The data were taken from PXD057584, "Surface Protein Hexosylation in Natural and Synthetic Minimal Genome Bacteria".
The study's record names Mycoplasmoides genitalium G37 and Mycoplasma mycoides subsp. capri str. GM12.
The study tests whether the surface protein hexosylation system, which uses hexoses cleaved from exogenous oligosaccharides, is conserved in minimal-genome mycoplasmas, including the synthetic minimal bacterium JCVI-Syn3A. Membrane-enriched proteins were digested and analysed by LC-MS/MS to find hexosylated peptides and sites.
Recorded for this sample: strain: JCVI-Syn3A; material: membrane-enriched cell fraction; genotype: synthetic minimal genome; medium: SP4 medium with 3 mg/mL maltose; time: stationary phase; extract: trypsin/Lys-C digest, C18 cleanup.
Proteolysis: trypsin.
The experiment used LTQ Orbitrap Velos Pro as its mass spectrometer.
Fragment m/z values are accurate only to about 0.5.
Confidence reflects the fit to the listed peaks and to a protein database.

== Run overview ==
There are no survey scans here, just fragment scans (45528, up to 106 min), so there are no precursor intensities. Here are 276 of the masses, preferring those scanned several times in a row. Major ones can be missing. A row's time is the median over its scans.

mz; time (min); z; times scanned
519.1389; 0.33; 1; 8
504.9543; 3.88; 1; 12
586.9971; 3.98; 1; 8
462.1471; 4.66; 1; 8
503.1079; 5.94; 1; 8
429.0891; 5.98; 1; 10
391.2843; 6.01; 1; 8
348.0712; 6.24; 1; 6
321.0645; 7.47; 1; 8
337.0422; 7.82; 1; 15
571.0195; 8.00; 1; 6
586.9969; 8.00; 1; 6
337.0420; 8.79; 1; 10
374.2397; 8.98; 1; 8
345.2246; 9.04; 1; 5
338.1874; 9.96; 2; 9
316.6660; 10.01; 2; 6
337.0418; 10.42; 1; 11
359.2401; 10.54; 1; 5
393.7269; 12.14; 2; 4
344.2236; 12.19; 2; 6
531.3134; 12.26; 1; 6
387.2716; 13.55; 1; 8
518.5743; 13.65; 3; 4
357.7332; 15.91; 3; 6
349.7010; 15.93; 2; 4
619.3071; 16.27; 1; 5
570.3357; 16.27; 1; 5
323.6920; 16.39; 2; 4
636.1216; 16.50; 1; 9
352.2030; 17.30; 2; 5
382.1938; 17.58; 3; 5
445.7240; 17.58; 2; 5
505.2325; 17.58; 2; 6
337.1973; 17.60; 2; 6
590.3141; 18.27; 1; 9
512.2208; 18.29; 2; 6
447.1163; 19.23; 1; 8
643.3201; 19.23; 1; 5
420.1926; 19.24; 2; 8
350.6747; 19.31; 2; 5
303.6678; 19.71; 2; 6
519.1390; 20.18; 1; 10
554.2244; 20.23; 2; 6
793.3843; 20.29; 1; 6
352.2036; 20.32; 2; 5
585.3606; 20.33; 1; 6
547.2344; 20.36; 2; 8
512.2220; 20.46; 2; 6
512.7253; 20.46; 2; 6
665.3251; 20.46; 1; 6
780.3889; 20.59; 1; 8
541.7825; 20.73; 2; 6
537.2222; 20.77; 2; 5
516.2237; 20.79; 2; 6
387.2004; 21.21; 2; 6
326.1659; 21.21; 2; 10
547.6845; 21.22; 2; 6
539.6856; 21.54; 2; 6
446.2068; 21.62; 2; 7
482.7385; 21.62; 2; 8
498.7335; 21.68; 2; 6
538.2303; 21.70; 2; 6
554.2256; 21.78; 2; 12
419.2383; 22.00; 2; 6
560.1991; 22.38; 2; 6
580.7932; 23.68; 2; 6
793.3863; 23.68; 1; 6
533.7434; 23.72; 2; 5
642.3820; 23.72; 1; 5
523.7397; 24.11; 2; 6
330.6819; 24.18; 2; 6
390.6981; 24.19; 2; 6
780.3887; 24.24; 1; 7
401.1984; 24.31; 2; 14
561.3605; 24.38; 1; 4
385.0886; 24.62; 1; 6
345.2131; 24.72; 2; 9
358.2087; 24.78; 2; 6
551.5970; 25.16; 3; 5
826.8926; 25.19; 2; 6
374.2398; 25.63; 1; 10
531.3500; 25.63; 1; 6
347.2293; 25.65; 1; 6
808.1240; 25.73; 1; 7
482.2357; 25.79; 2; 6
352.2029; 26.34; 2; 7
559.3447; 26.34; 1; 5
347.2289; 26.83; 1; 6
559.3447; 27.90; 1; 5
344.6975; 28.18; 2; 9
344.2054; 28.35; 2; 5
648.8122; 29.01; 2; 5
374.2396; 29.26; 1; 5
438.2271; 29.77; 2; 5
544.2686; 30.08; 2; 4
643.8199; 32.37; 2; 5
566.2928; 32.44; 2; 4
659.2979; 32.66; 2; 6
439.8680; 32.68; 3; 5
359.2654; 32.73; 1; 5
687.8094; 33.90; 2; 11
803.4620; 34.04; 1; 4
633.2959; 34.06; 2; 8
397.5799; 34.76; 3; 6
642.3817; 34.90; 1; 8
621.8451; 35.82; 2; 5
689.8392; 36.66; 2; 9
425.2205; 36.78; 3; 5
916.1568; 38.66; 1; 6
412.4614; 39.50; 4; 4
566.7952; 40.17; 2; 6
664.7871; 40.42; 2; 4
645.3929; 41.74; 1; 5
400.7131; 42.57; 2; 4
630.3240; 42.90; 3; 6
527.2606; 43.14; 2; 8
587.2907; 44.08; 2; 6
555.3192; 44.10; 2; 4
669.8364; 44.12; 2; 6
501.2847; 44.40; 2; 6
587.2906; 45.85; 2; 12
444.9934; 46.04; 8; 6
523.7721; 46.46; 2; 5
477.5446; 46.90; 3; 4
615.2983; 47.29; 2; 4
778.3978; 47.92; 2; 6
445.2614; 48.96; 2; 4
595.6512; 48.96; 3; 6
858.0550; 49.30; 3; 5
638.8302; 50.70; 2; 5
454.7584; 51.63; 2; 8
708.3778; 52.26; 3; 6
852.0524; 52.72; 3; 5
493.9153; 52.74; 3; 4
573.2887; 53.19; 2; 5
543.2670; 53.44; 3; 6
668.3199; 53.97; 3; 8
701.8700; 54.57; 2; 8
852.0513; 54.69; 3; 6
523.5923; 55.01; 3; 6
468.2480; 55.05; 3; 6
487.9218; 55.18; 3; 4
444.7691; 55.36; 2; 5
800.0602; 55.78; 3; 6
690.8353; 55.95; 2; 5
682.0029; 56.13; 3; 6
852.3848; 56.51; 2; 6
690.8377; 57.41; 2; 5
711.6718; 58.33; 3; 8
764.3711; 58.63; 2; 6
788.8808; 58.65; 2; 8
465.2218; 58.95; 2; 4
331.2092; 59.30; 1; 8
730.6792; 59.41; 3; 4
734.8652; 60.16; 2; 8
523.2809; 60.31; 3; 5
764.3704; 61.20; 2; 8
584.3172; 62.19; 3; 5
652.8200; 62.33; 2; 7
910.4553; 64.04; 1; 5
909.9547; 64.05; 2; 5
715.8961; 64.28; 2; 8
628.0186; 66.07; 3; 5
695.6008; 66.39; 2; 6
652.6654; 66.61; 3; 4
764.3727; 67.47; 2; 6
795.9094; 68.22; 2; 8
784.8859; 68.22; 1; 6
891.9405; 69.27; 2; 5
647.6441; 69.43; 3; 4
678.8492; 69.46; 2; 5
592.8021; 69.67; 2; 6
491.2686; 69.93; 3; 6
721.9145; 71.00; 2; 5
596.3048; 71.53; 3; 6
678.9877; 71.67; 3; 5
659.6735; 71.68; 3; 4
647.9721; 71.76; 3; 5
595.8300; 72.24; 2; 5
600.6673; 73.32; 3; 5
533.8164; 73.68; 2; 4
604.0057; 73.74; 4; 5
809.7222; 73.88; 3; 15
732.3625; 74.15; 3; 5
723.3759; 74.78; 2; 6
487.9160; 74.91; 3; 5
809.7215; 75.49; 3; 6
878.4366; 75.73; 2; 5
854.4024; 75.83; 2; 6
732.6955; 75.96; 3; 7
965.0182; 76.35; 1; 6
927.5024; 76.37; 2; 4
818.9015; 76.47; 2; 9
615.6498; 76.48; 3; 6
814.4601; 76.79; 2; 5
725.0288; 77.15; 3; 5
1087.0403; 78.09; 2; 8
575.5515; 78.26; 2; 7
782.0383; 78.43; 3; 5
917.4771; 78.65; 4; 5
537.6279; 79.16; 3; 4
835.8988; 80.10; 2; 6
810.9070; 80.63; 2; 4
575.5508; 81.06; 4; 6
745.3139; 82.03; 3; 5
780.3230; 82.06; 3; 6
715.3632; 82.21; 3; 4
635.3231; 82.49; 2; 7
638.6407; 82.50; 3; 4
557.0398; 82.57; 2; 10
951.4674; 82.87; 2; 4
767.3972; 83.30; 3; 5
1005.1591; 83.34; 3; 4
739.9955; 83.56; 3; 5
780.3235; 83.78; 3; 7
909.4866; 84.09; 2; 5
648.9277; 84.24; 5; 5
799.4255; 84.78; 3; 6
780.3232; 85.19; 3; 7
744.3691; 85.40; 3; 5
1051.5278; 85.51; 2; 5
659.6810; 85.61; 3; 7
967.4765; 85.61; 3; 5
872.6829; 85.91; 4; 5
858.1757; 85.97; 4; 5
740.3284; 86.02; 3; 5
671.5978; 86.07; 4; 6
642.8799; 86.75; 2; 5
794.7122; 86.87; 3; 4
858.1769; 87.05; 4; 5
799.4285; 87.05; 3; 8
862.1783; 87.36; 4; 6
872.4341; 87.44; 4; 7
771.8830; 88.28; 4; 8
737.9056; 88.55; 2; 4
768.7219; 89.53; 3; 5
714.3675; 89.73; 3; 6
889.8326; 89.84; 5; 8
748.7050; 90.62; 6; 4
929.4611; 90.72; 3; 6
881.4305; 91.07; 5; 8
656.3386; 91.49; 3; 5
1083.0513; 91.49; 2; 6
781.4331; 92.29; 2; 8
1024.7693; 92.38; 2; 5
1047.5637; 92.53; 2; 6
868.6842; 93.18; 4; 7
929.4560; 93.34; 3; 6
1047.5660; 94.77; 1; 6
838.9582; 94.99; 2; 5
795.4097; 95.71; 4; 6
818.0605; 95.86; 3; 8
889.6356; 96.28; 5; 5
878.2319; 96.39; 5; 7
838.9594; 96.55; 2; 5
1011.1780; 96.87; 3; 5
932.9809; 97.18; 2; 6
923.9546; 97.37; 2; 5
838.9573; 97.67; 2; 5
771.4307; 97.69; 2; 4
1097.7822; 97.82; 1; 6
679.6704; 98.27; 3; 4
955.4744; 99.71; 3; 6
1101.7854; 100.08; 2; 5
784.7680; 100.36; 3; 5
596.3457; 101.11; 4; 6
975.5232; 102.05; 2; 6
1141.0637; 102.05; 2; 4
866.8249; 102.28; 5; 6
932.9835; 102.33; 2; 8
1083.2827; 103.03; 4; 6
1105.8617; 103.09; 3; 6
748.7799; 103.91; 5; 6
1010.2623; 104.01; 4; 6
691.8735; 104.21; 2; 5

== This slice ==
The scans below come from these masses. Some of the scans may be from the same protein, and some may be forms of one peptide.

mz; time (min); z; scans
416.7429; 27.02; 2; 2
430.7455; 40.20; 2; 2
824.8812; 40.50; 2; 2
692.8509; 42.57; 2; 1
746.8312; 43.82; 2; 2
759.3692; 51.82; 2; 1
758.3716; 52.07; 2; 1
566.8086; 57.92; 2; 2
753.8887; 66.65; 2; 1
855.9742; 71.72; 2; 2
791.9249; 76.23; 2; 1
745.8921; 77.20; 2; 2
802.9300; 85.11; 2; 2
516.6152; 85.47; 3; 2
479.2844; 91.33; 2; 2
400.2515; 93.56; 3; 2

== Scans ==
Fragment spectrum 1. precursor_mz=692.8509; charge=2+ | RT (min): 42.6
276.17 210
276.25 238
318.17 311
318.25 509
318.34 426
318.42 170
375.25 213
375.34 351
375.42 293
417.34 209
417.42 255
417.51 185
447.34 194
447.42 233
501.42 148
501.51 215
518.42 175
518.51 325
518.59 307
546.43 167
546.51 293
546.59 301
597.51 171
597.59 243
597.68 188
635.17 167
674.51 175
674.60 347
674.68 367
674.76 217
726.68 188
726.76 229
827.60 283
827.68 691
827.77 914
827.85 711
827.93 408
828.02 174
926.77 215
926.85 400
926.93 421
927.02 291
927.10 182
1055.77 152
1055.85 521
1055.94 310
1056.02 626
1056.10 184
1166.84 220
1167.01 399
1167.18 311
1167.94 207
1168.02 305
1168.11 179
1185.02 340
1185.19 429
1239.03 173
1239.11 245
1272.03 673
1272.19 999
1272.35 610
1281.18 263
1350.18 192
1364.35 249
Peptide candidates:
1. ISEEVTEHEIAK, probability 85%
Source protein: IstB-like ATP binding family protein (TS59_0675, A0AAE2JTN0, Mycoplasma mycoides)
Fragment annotation: y5 at 597.59 | y6 at 726.76 | y7 at 827.77 | y8 at 926.93 | y9 at 1056.02 | y10 at 1185.02 | b11 at 1239.03 | y11 at 1272.03

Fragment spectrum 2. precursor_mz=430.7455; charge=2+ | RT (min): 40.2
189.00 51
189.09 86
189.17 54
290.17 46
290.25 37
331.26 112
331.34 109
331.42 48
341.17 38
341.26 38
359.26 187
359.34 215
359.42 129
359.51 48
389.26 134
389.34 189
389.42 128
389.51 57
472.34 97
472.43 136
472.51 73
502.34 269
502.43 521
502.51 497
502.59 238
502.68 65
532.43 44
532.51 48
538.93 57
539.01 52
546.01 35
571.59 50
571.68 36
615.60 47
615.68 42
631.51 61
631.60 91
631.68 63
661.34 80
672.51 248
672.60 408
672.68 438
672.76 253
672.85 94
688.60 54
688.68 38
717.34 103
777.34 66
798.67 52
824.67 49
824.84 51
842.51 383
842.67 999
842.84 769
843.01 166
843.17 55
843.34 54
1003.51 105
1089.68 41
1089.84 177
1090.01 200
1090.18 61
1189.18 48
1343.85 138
Peptide candidates:
1. STGILVDR, probability 90%
Source protein: IstB-like ATP binding family protein (TS59_0675, A0AAE2JTN0, Mycoplasma mycoides)
Fragment annotation: b2 at 189.09 | y2 at 290.17 | a4 at 331.26 | b4-H2O at 341.26 | b4 at 359.34 | y3 at 389.34 | b5 at 472.43 | y4 at 502.43 | b6 at 571.59 | y5 at 615.60 | y6 at 672.68

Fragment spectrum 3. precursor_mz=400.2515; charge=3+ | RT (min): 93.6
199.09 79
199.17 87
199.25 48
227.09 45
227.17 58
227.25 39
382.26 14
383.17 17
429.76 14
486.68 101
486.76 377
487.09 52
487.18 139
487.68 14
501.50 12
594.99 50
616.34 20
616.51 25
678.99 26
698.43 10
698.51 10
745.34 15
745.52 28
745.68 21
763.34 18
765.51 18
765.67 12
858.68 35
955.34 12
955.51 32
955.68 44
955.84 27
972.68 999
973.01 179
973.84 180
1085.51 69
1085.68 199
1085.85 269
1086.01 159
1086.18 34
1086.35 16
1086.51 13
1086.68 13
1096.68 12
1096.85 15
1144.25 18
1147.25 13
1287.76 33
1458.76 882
Peptide candidates:
1. LLNLEDLLKK, probability 99%
Source protein: IstB-like ATP binding family protein (TS59_0675, A0AAE2JTN0, Mycoplasma mycoides)
Fragment annotation: a2 at 199.17 | b2 at 227.17 | y8++ at 486.76 | y5 at 616.51 | b6 at 698.43 | y6 at 745.52 | y7 at 858.68 | y8-NH3 at 955.68 | y8 at 972.68 | y9 at 1085.85

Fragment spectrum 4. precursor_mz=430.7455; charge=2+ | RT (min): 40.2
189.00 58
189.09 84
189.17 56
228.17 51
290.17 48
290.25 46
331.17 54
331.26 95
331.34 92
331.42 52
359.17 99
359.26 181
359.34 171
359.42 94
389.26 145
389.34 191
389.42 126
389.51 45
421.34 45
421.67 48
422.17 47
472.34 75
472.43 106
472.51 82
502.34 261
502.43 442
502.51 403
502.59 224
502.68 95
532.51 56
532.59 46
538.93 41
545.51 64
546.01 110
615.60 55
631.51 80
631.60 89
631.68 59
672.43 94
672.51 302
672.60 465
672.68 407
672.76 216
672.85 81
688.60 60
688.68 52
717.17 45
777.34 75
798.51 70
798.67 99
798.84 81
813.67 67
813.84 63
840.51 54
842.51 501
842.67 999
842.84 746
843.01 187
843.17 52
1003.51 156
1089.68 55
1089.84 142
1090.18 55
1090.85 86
The same precursor as scan 2 and at about the same time. Recurring here: scan 2's b2, b4, b5, y2, y3, y4, y5 and y6.
Peptide candidates:
1. STGILVDR, probability 90%
Source protein: IstB-like ATP binding family protein (TS59_0675, A0AAE2JTN0, Mycoplasma mycoides)
Fragment annotation: b2 at 189.09 | b3-H2O at 228.17 | y2 at 290.17 | a4 at 331.34 | b4 at 359.26 | y3 at 389.34 | b5 at 472.43 | y4 at 502.43 | y5 at 615.60 | y6 at 672.60

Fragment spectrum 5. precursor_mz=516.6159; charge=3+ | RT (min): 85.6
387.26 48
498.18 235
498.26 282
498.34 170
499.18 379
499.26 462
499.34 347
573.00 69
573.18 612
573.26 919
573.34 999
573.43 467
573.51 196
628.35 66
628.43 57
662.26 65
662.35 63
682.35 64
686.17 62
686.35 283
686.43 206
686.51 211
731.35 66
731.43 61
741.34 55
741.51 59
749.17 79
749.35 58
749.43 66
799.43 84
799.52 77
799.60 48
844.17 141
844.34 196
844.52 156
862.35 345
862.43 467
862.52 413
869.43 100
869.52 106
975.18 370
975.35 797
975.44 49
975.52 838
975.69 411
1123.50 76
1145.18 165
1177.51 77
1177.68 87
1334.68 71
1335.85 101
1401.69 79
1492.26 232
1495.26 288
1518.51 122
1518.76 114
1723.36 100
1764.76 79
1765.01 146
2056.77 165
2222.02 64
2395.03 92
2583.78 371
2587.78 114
Peptide candidates:
1. AGEIQYSLLPSLEK, probability 98%
Source protein: IstB-like ATP binding family protein (TS59_0675, A0AAE2JTN0, Mycoplasma mycoides)
Fragment annotation: b5 at 499.26 | y5 at 573.34 | b6 at 662.26 | y6 at 686.35 | b7-H2O at 731.35 | b7 at 749.17 | y7 at 799.43 | b8-H2O at 844.34 | b8 at 862.43 | y8-NH3 at 869.52 | b9 at 975.52 | y10 at 1177.68 | b13 at 1401.69

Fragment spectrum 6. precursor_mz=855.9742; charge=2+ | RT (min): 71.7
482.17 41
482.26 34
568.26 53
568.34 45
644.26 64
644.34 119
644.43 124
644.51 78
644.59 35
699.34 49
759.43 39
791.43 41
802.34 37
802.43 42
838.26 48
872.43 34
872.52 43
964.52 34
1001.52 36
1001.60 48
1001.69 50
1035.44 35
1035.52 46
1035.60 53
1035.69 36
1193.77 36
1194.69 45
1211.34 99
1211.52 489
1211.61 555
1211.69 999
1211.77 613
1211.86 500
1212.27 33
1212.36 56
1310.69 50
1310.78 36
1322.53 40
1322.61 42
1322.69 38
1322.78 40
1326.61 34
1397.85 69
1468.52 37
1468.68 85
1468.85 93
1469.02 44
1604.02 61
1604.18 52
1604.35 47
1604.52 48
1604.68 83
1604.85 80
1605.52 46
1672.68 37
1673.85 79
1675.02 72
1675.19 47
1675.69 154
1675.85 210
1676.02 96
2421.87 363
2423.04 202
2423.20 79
Peptide candidates:
1. ELASVPIELDQVNRK, probability 99%
Source protein: IstB-like ATP binding family protein (TS59_0675, A0AAE2JTN0, Mycoplasma mycoides)
Fragment annotation: b5-H2O at 482.17 | y5 at 644.43 | y12++ at 699.34 | y6 at 759.43 | y14++ at 791.43 | y7 at 872.52 | y8 at 1001.69 | y10-H2O at 1193.77 | y10-NH3 at 1194.69 | y10 at 1211.69 | y11 at 1310.69 | y12 at 1397.85 | y13 at 1468.85

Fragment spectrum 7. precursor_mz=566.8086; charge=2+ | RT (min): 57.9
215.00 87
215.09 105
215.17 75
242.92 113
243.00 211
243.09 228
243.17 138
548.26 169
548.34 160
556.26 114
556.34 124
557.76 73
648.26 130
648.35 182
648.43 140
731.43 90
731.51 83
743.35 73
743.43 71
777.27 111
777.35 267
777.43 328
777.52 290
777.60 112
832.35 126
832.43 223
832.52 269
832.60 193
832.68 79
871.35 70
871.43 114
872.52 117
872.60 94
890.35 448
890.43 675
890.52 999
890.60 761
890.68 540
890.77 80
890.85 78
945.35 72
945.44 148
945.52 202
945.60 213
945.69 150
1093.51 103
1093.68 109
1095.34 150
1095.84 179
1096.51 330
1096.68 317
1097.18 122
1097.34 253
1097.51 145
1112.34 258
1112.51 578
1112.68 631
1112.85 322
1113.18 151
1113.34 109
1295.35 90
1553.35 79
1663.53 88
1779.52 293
Peptide candidates:
1. LEIETSALEK, probability 45%
Source protein: IstB-like ATP binding family protein (TS59_0675, A0AAE2JTN0, Mycoplasma mycoides), if the peptide is right
Fragment annotation: a2 at 215.09 | b2 at 243.09 | p-H2O++ at 557.76 | y6 at 648.35 | y7 at 777.43 | y8-H2O at 872.52 | y8 at 890.52

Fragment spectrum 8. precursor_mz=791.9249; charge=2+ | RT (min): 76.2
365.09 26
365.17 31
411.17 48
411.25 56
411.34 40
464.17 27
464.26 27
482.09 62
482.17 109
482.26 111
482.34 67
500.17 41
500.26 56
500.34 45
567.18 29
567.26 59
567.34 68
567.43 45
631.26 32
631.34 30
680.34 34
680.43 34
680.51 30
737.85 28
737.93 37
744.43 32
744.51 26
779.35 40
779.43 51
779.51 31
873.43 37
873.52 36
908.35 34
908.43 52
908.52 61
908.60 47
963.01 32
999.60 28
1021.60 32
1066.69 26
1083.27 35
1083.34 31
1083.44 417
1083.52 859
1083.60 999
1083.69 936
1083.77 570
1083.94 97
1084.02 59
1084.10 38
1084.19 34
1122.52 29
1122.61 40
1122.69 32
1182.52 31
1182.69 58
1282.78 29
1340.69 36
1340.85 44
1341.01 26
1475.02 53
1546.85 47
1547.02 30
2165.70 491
Against scan 6, the neutral mass is about 128.10 Da lighter. Shifted by that mass: that scan's y6 to 631.26 (y5 here), y7 to 744.43 (y6 here), y8 to 873.43 (y7 here), y10 to 1083.60 (y9 here), y11 to 1182.69 (y10 here).
Peptide candidates:
1. ELASVPIELDQVNR, probability 55%
Source protein: IstB-like ATP binding family protein (TS59_0675, A0AAE2JTN0, Mycoplasma mycoides), if the peptide is right
Fragment annotation: b5-H2O at 482.26 | b5 at 500.26 | y5 at 631.26 | y6 at 744.43 | y7 at 873.43 | y9-NH3 at 1066.69 | y9 at 1083.60 | y10 at 1182.69 | y12 at 1340.85

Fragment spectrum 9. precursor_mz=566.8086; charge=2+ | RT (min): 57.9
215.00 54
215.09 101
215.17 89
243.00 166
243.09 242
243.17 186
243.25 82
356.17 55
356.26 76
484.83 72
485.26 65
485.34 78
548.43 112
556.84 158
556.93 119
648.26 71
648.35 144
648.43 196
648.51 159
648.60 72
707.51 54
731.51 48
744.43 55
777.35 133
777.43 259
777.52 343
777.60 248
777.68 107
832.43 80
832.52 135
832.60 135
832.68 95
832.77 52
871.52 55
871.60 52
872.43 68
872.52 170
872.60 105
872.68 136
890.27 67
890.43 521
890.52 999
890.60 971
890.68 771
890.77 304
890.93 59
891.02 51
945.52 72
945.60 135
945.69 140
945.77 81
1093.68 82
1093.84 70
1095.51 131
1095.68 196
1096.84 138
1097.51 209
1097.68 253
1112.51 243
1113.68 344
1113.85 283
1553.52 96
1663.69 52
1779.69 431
Peptide candidates:
1. LEIETSALEK, probability 70%
Source protein: IstB-like ATP binding family protein (TS59_0675, A0AAE2JTN0, Mycoplasma mycoides), if the peptide is right
Fragment annotation: a2 at 215.09 | b2 at 243.09 | b3 at 356.26 | b4 at 485.34 | y6 at 648.43 | b7 at 744.43 | y7 at 777.52 | y8-H2O at 872.52 | y8 at 890.52

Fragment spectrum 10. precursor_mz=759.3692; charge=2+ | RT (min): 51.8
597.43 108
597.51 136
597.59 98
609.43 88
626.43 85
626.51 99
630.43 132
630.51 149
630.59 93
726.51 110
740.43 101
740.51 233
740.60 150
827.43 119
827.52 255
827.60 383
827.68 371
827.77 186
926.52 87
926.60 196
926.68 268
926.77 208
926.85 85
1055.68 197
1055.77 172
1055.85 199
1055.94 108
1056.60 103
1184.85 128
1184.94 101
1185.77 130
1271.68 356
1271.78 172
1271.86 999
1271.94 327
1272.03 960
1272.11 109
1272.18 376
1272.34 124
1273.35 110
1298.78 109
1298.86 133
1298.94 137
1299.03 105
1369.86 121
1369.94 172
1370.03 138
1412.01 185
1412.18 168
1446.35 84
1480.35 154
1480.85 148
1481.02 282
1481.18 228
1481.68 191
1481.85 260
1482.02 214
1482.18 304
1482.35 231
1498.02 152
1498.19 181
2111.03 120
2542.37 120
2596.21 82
Peptide candidates:
1. MISEEVTEHEIAK selected as M+2, probability 90%
Source protein: IstB-like ATP binding family protein (TS59_0675, A0AAE2JTN0, Mycoplasma mycoides)
Fragment annotation: y5 at 597.51 | y6 at 726.51 | y7 at 827.60 | y8 at 926.68 | y9 at 1055.85 | y10 at 1184.85 | b10 at 1185.77 | y11 at 1271.86 | b11 at 1298.94 | b12 at 1369.94

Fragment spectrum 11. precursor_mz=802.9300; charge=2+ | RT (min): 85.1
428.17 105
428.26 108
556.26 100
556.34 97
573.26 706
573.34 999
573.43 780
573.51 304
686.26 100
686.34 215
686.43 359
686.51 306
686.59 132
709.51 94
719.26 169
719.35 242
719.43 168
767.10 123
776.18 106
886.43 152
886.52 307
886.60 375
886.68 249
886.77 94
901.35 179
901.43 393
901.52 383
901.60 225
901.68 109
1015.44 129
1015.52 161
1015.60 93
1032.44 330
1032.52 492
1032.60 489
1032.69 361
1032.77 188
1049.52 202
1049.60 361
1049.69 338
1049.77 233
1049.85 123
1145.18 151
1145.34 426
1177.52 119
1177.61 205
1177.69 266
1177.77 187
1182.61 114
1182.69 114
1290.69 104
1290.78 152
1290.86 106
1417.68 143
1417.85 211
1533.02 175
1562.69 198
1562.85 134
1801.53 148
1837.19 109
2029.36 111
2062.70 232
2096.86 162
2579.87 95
Peptide candidates:
1. (cam)-AGEIQYSLLPSLEK, probability 15%
2. AGE(cam)IQYSLLPSLEK, probability 15%
The doubt is over which residue is modified.
Source protein: IstB-like ATP binding family protein (TS59_0675, A0AAE2JTN0, Mycoplasma mycoides), if the peptide is right
Fragment annotation for the leading candidate: b4 at 428.26 | b5 at 556.26 | y5 at 573.34 | y6 at 686.43 | b6 at 719.35 | y8 at 886.60 | b8-H2O at 901.43 | b9-NH3 at 1015.52 | b9 at 1032.52 | y9 at 1049.60 | y10 at 1177.69 | y11 at 1290.78

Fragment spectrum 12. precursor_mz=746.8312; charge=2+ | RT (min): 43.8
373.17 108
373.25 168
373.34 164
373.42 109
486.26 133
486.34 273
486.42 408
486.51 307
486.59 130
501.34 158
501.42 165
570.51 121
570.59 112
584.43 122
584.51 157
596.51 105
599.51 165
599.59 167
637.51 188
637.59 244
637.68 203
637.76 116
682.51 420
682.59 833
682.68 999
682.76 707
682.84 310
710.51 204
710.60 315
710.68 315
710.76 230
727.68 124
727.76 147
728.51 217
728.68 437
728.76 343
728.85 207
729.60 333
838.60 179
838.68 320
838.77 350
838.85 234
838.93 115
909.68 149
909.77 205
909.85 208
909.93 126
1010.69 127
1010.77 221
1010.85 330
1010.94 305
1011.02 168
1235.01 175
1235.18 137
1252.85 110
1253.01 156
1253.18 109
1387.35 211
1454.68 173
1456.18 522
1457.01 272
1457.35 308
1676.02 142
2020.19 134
Peptide candidates:
1. (pyro)-QELETAQNDGNYK, probability 90%
Source protein: IstB-like ATP binding family protein (TS59_0675, A0AAE2JTN0, Mycoplasma mycoides)
Fragment annotation: y10++ at 570.51 | b5 at 584.51 | y5 at 596.51 | b6-H2O at 637.59 | y12-H2O++ at 682.68 | y6 at 710.60 | y7 at 838.77 | y8 at 909.85 | y9 at 1010.85 | y11-H2O at 1235.01 | y11 at 1253.01

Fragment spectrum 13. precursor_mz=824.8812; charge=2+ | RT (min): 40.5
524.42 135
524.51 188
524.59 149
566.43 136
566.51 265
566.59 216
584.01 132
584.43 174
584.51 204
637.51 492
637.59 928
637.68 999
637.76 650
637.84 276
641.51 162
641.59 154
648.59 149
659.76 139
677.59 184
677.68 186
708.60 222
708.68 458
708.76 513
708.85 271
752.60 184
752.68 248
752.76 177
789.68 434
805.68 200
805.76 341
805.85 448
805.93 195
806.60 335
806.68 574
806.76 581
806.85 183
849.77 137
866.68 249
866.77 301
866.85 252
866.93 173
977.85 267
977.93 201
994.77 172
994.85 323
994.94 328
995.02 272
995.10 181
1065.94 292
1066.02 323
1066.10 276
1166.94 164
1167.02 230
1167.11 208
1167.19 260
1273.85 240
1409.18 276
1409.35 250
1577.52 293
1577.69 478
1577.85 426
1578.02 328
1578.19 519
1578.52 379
Against scan 12, this peptide measures about 156.10 Da heavier. Shared peaks include scan 12's b5. Shifted by that mass: scan 12's y5 to 752.68 (y6 here), y6 to 866.77 (y7 here), y7 to 994.94 (y8 here), y8 to 1065.94 (y9 here), y9 to 1167.02 (y10 here).
Peptide candidates:
1. (pyro)-QELETAQNDGNYKR, probability 90%
Source protein: IstB-like ATP binding family protein (TS59_0675, A0AAE2JTN0, Mycoplasma mycoides)
Fragment annotation: b5-H2O at 566.51 | y10++ at 584.01 | b5 at 584.51 | y5 at 637.68 | y11++ at 648.59 | y6 at 752.68 | y7-NH3 at 849.77 | y7 at 866.77 | y8-NH3 at 977.85 | y8 at 994.94 | y9 at 1065.94 | y10 at 1167.02

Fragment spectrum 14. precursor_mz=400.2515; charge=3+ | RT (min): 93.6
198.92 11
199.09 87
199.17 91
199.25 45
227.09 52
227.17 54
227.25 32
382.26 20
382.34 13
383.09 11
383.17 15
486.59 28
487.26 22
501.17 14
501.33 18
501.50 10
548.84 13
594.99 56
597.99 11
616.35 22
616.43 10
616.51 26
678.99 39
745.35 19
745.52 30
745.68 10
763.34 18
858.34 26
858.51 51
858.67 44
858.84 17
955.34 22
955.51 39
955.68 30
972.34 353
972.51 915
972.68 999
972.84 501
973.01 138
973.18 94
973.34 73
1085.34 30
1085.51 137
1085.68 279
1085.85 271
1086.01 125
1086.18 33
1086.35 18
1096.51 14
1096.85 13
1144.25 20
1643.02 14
The same precursor as scan 3 and at about the same time. The peaks in common include scan 3's b2, y5, y6, y7, y8 and y9.
Peptide candidates:
1. LLNLEDLLKK, probability 99%
Source protein: IstB-like ATP binding family protein (TS59_0675, A0AAE2JTN0, Mycoplasma mycoides)
Fragment annotation: a2 at 199.17 | b2 at 227.17 | y8++ at 487.26 | y5 at 616.51 | y6 at 745.52 | y7 at 858.51 | y8-NH3 at 955.51 | y8 at 972.68 | y9 at 1085.68

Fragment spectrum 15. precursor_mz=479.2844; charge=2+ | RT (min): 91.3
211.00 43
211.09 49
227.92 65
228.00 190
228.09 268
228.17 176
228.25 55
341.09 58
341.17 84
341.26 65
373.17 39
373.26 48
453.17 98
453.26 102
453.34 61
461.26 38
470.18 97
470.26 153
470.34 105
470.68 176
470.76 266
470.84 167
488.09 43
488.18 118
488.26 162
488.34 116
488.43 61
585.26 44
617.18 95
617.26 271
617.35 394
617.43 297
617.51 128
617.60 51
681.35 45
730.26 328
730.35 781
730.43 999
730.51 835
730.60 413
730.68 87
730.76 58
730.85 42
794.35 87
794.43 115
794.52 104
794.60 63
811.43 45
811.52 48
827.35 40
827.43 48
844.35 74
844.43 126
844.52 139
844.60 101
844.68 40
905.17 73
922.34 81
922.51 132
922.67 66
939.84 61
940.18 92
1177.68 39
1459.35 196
Peptide candidates:
1. LNLEDLLK, probability 99%
Source protein: IstB-like ATP binding family protein (TS59_0675, A0AAE2JTN0, Mycoplasma mycoides)
Fragment annotation: b2-NH3 at 211.09 | b2 at 228.09 | b3 at 341.17 | y3 at 373.26 | b4-NH3 at 453.26 | y4 at 488.26 | b5 at 585.26 | y5 at 617.35 | b6-NH3 at 681.35 | y6 at 730.43 | b7-NH3 at 794.43 | b7 at 811.52 | y7-NH3 at 827.43 | y7 at 844.52

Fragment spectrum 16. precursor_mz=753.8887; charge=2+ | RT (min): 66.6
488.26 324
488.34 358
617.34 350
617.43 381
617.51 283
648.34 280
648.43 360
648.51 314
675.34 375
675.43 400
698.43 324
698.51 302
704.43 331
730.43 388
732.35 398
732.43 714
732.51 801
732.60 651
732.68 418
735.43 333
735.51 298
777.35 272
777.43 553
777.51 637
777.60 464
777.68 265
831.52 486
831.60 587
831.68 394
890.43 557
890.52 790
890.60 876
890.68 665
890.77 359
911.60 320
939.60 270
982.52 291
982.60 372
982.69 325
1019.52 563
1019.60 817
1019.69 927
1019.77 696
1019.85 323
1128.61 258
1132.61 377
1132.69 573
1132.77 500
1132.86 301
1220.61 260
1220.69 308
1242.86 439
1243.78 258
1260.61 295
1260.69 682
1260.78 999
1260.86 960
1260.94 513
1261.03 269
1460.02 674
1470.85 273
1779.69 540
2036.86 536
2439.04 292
Peptide candidates:
1. VM(ox)QLEIETSALEK, probability 90%
Source protein: IstB-like ATP binding family protein (TS59_0675, A0AAE2JTN0, Mycoplasma mycoides)
Fragment annotation: b4 at 488.34 | b5 at 617.43 | y6 at 648.43 | y12++ at 704.43 | b6 at 730.43 | y7 at 777.51 | y8 at 890.60 | y9 at 1019.69 | y10 at 1132.69 | y11 at 1260.78

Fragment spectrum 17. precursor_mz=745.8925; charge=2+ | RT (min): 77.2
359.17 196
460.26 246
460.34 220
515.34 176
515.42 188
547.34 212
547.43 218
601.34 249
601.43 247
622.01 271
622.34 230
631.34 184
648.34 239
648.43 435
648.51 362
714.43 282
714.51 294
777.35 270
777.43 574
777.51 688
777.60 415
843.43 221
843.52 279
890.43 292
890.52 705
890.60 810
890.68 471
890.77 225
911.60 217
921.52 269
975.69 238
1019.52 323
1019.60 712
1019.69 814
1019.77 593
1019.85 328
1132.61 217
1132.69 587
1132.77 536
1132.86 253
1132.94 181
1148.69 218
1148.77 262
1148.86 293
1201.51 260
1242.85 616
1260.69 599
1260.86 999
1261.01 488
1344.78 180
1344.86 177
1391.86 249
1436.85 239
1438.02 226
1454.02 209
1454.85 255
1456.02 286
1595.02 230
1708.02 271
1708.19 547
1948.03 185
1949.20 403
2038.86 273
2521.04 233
Compared with scan 16, this peptide measures about 15.99 Da lighter. Shared peaks include that scan's y6, y7, y8, y9, y10 and y11. Shifted by that mass: scan 16's b5 to 601.34, b6 to 714.51.
Peptide candidates:
1. VMQLEIETSALEK, probability 99%
Source protein: IstB-like ATP binding family protein (TS59_0675, A0AAE2JTN0, Mycoplasma mycoides)
Fragment annotation: b3 at 359.17 | y4 at 460.26 | y5 at 547.43 | b5 at 601.34 | y11-H2O++ at 622.01 | y6 at 648.43 | b6 at 714.51 | y7 at 777.51 | b7 at 843.52 | y8 at 890.60 | y9 at 1019.69 | y10 at 1132.69 | y11 at 1260.86 | b12 at 1344.78 | y12 at 1391.86

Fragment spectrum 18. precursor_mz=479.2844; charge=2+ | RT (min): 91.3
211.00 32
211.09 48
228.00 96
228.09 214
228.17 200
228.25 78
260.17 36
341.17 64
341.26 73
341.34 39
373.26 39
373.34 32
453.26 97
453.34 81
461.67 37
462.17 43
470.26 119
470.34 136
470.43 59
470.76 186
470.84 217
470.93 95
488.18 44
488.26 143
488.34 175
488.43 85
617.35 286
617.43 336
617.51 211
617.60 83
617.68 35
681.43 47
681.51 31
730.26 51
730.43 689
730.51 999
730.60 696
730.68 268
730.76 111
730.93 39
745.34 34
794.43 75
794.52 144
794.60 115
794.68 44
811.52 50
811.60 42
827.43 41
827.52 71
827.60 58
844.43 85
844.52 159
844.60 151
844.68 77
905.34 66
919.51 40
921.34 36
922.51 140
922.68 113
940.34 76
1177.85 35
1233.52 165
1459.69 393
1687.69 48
Same precursor as scan 15 and at about the same time. The peaks in common include scan 15's b2, b3, b7, y3, y4, y5, y6 and y7.
Peptide candidates:
1. LNLEDLLK, probability 99%
Source protein: IstB-like ATP binding family protein (TS59_0675, A0AAE2JTN0, Mycoplasma mycoides)
Fragment annotation: b2-NH3 at 211.09 | b2 at 228.09 | y2 at 260.17 | b3 at 341.26 | y3 at 373.26 | b4-NH3 at 453.26 | y4 at 488.34 | y5 at 617.43 | b6-NH3 at 681.43 | y6 at 730.51 | b7-NH3 at 794.52 | b7 at 811.52 | y7-NH3 at 827.52 | y7 at 844.52

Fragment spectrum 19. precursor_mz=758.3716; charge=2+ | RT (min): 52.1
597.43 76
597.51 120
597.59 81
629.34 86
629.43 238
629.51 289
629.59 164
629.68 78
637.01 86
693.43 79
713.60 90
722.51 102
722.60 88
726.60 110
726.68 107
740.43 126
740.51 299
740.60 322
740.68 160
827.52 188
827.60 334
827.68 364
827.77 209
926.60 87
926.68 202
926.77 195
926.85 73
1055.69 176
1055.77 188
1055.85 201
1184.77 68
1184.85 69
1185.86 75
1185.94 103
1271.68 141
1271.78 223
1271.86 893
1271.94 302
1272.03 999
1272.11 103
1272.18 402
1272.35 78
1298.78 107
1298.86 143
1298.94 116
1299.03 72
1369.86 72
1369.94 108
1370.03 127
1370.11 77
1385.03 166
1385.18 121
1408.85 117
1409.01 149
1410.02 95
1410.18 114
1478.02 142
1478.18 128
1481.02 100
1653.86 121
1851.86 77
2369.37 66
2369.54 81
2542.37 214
Relative to scan 1, the neutral mass is about 131.04 Da heavier. The peaks in common include that scan's y5, y6, y7, y8, y9, y10 and y11. Moved by the same mass: that scan's b11 to 1370.03 (b12 here).
Peptide candidates:
1. MISEEVTEHEIAK, probability 90%
Source protein: IstB-like ATP binding family protein (TS59_0675, A0AAE2JTN0, Mycoplasma mycoides)
Fragment annotation: y5 at 597.51 | y6 at 726.60 | y7 at 827.68 | y8 at 926.68 | y9 at 1055.85 | y10 at 1184.85 | b10 at 1185.94 | y11 at 1272.03 | b11 at 1298.86 | b12 at 1370.03 | y12 at 1385.03

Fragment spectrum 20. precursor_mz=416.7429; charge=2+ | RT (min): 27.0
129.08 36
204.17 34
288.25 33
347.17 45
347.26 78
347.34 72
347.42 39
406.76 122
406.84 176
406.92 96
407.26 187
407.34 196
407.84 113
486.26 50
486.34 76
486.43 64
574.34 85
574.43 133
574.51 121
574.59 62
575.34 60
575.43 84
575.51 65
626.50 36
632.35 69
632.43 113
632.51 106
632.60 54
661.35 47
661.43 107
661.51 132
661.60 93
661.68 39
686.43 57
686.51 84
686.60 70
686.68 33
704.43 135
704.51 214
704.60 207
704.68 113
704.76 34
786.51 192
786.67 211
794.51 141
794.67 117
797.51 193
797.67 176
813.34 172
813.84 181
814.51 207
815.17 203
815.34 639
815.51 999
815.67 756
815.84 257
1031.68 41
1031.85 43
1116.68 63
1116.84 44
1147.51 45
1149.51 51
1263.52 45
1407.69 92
Peptide candidates:
1. KELDSLK, probability 50%
Source protein: IstB-like ATP binding family protein (TS59_0675, A0AAE2JTN0, Mycoplasma mycoides), if the peptide is right
Fragment annotation: y1-H2O at 129.08 | y5++ at 288.25 | y3 at 347.26 | b4 at 486.34 | b6 at 686.51 | y6 at 704.51

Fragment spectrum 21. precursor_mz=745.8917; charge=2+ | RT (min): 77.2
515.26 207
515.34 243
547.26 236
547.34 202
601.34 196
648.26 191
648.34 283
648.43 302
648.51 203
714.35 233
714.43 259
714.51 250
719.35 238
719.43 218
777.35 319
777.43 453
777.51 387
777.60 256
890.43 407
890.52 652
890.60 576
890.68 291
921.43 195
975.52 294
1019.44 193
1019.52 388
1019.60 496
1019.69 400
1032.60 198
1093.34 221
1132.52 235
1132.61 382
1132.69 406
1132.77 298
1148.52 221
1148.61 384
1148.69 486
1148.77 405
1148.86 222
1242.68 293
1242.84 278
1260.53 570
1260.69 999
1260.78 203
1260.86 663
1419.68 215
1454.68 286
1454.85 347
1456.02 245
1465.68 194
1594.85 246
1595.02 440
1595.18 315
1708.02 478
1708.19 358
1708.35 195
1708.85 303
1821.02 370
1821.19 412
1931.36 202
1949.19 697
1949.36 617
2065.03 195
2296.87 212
The same precursor as scan 17 and at about the same time. Shared peaks include that scan's b6, y5, y6, y7, y8, y9, y10 and y11.
Peptide candidates:
1. VMQLEIETSALEK, probability 90%
Source protein: IstB-like ATP binding family protein (TS59_0675, A0AAE2JTN0, Mycoplasma mycoides)
Fragment annotation: y5 at 547.26 | b5 at 601.34 | y6 at 648.43 | b6 at 714.43 | y7 at 777.43 | y8 at 890.52 | y9 at 1019.60 | y10 at 1132.69 | y11-H2O at 1242.68 | y11 at 1260.69

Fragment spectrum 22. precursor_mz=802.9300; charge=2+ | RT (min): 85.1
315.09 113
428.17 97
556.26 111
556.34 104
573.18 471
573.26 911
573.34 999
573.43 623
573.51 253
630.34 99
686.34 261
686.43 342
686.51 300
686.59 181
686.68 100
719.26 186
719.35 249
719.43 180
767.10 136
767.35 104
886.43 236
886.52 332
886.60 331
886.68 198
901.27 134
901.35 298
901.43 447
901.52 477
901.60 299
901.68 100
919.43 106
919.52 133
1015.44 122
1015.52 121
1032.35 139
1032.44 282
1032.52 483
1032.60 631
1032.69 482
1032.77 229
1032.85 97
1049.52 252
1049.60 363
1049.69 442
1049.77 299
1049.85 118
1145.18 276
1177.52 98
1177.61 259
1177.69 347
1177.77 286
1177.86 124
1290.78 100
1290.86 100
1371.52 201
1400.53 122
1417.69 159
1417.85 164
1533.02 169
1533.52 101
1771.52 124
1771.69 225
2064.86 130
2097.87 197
Peptide candidates: none found

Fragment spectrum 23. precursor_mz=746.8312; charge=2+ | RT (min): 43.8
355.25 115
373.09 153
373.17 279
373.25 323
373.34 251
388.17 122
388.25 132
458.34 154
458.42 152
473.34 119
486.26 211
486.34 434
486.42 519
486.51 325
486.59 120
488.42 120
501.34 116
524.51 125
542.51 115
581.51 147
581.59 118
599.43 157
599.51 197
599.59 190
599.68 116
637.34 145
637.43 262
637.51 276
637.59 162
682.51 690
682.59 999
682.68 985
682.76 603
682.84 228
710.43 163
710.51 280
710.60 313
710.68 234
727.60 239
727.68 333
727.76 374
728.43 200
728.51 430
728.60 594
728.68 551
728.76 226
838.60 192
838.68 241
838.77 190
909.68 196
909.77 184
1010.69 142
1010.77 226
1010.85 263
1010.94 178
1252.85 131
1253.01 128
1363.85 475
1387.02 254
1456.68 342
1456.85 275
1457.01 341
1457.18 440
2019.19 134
Same precursor as scan 12 and at about the same time. Recurring here: that scan's y6, y7, y8, y9 and y11.
Peptide candidates:
1. (pyro)-QELETAQNDGNYK, probability 90%
Source protein: IstB-like ATP binding family protein (TS59_0675, A0AAE2JTN0, Mycoplasma mycoides)
Fragment annotation: b6-H2O at 637.51 | y12-H2O++ at 682.68 | y6 at 710.60 | y7 at 838.68 | y8 at 909.68 | y9 at 1010.85 | y11 at 1252.85

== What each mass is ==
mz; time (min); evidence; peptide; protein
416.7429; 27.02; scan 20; KELDSLK (uncertain); IstB-like ATP binding family protein (A0AAE2JTN0), if the peptide is right
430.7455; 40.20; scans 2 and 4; STGILVDR; IstB-like ATP binding family protein (A0AAE2JTN0)
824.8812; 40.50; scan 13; (pyro)-QELETAQNDGNYKR; IstB-like ATP binding family protein (A0AAE2JTN0)
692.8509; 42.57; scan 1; ISEEVTEHEIAK; IstB-like ATP binding family protein (A0AAE2JTN0)
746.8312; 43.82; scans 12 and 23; (pyro)-QELETAQNDGNYK; IstB-like ATP binding family protein (A0AAE2JTN0)
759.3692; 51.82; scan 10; MISEEVTEHEIAK selected as M+2; IstB-like ATP binding family protein (A0AAE2JTN0)
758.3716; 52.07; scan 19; MISEEVTEHEIAK; IstB-like ATP binding family protein (A0AAE2JTN0)
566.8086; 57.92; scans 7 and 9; LEIETSALEK (uncertain); IstB-like ATP binding family protein (A0AAE2JTN0), if the peptide is right
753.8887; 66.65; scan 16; VM(ox)QLEIETSALEK; IstB-like ATP binding family protein (A0AAE2JTN0)
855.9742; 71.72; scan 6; ELASVPIELDQVNRK; IstB-like ATP binding family protein (A0AAE2JTN0)
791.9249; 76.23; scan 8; ELASVPIELDQVNR (uncertain); IstB-like ATP binding family protein (A0AAE2JTN0), if the peptide is right
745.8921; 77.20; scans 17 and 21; VMQLEIETSALEK; IstB-like ATP binding family protein (A0AAE2JTN0)
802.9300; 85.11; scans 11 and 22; (cam)-AGEIQYSLLPSLEK (only a guess); IstB-like ATP binding family protein (A0AAE2JTN0), if the peptide is right
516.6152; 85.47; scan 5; AGEIQYSLLPSLEK; IstB-like ATP binding family protein (A0AAE2JTN0)
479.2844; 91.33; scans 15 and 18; LNLEDLLK; IstB-like ATP binding family protein (A0AAE2JTN0)
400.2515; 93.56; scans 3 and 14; LLNLEDLLKK; IstB-like ATP binding family protein (A0AAE2JTN0)

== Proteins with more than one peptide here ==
- Scans 1, 2, 3, 4, 5, 6, 10, 12, 13, 14, 15, 16, 17, 18, 19, 21 and 23: 10 peptides of IstB-like ATP binding family protein (TS59_0675, A0AAE2JTN0, Mycoplasma mycoides). These scans cover residues 258-285, 338-365, 378-390, 395-402 and 411-420 of its 713 residues. Scans 7, 8, 9, 11 and 20 may belong here too.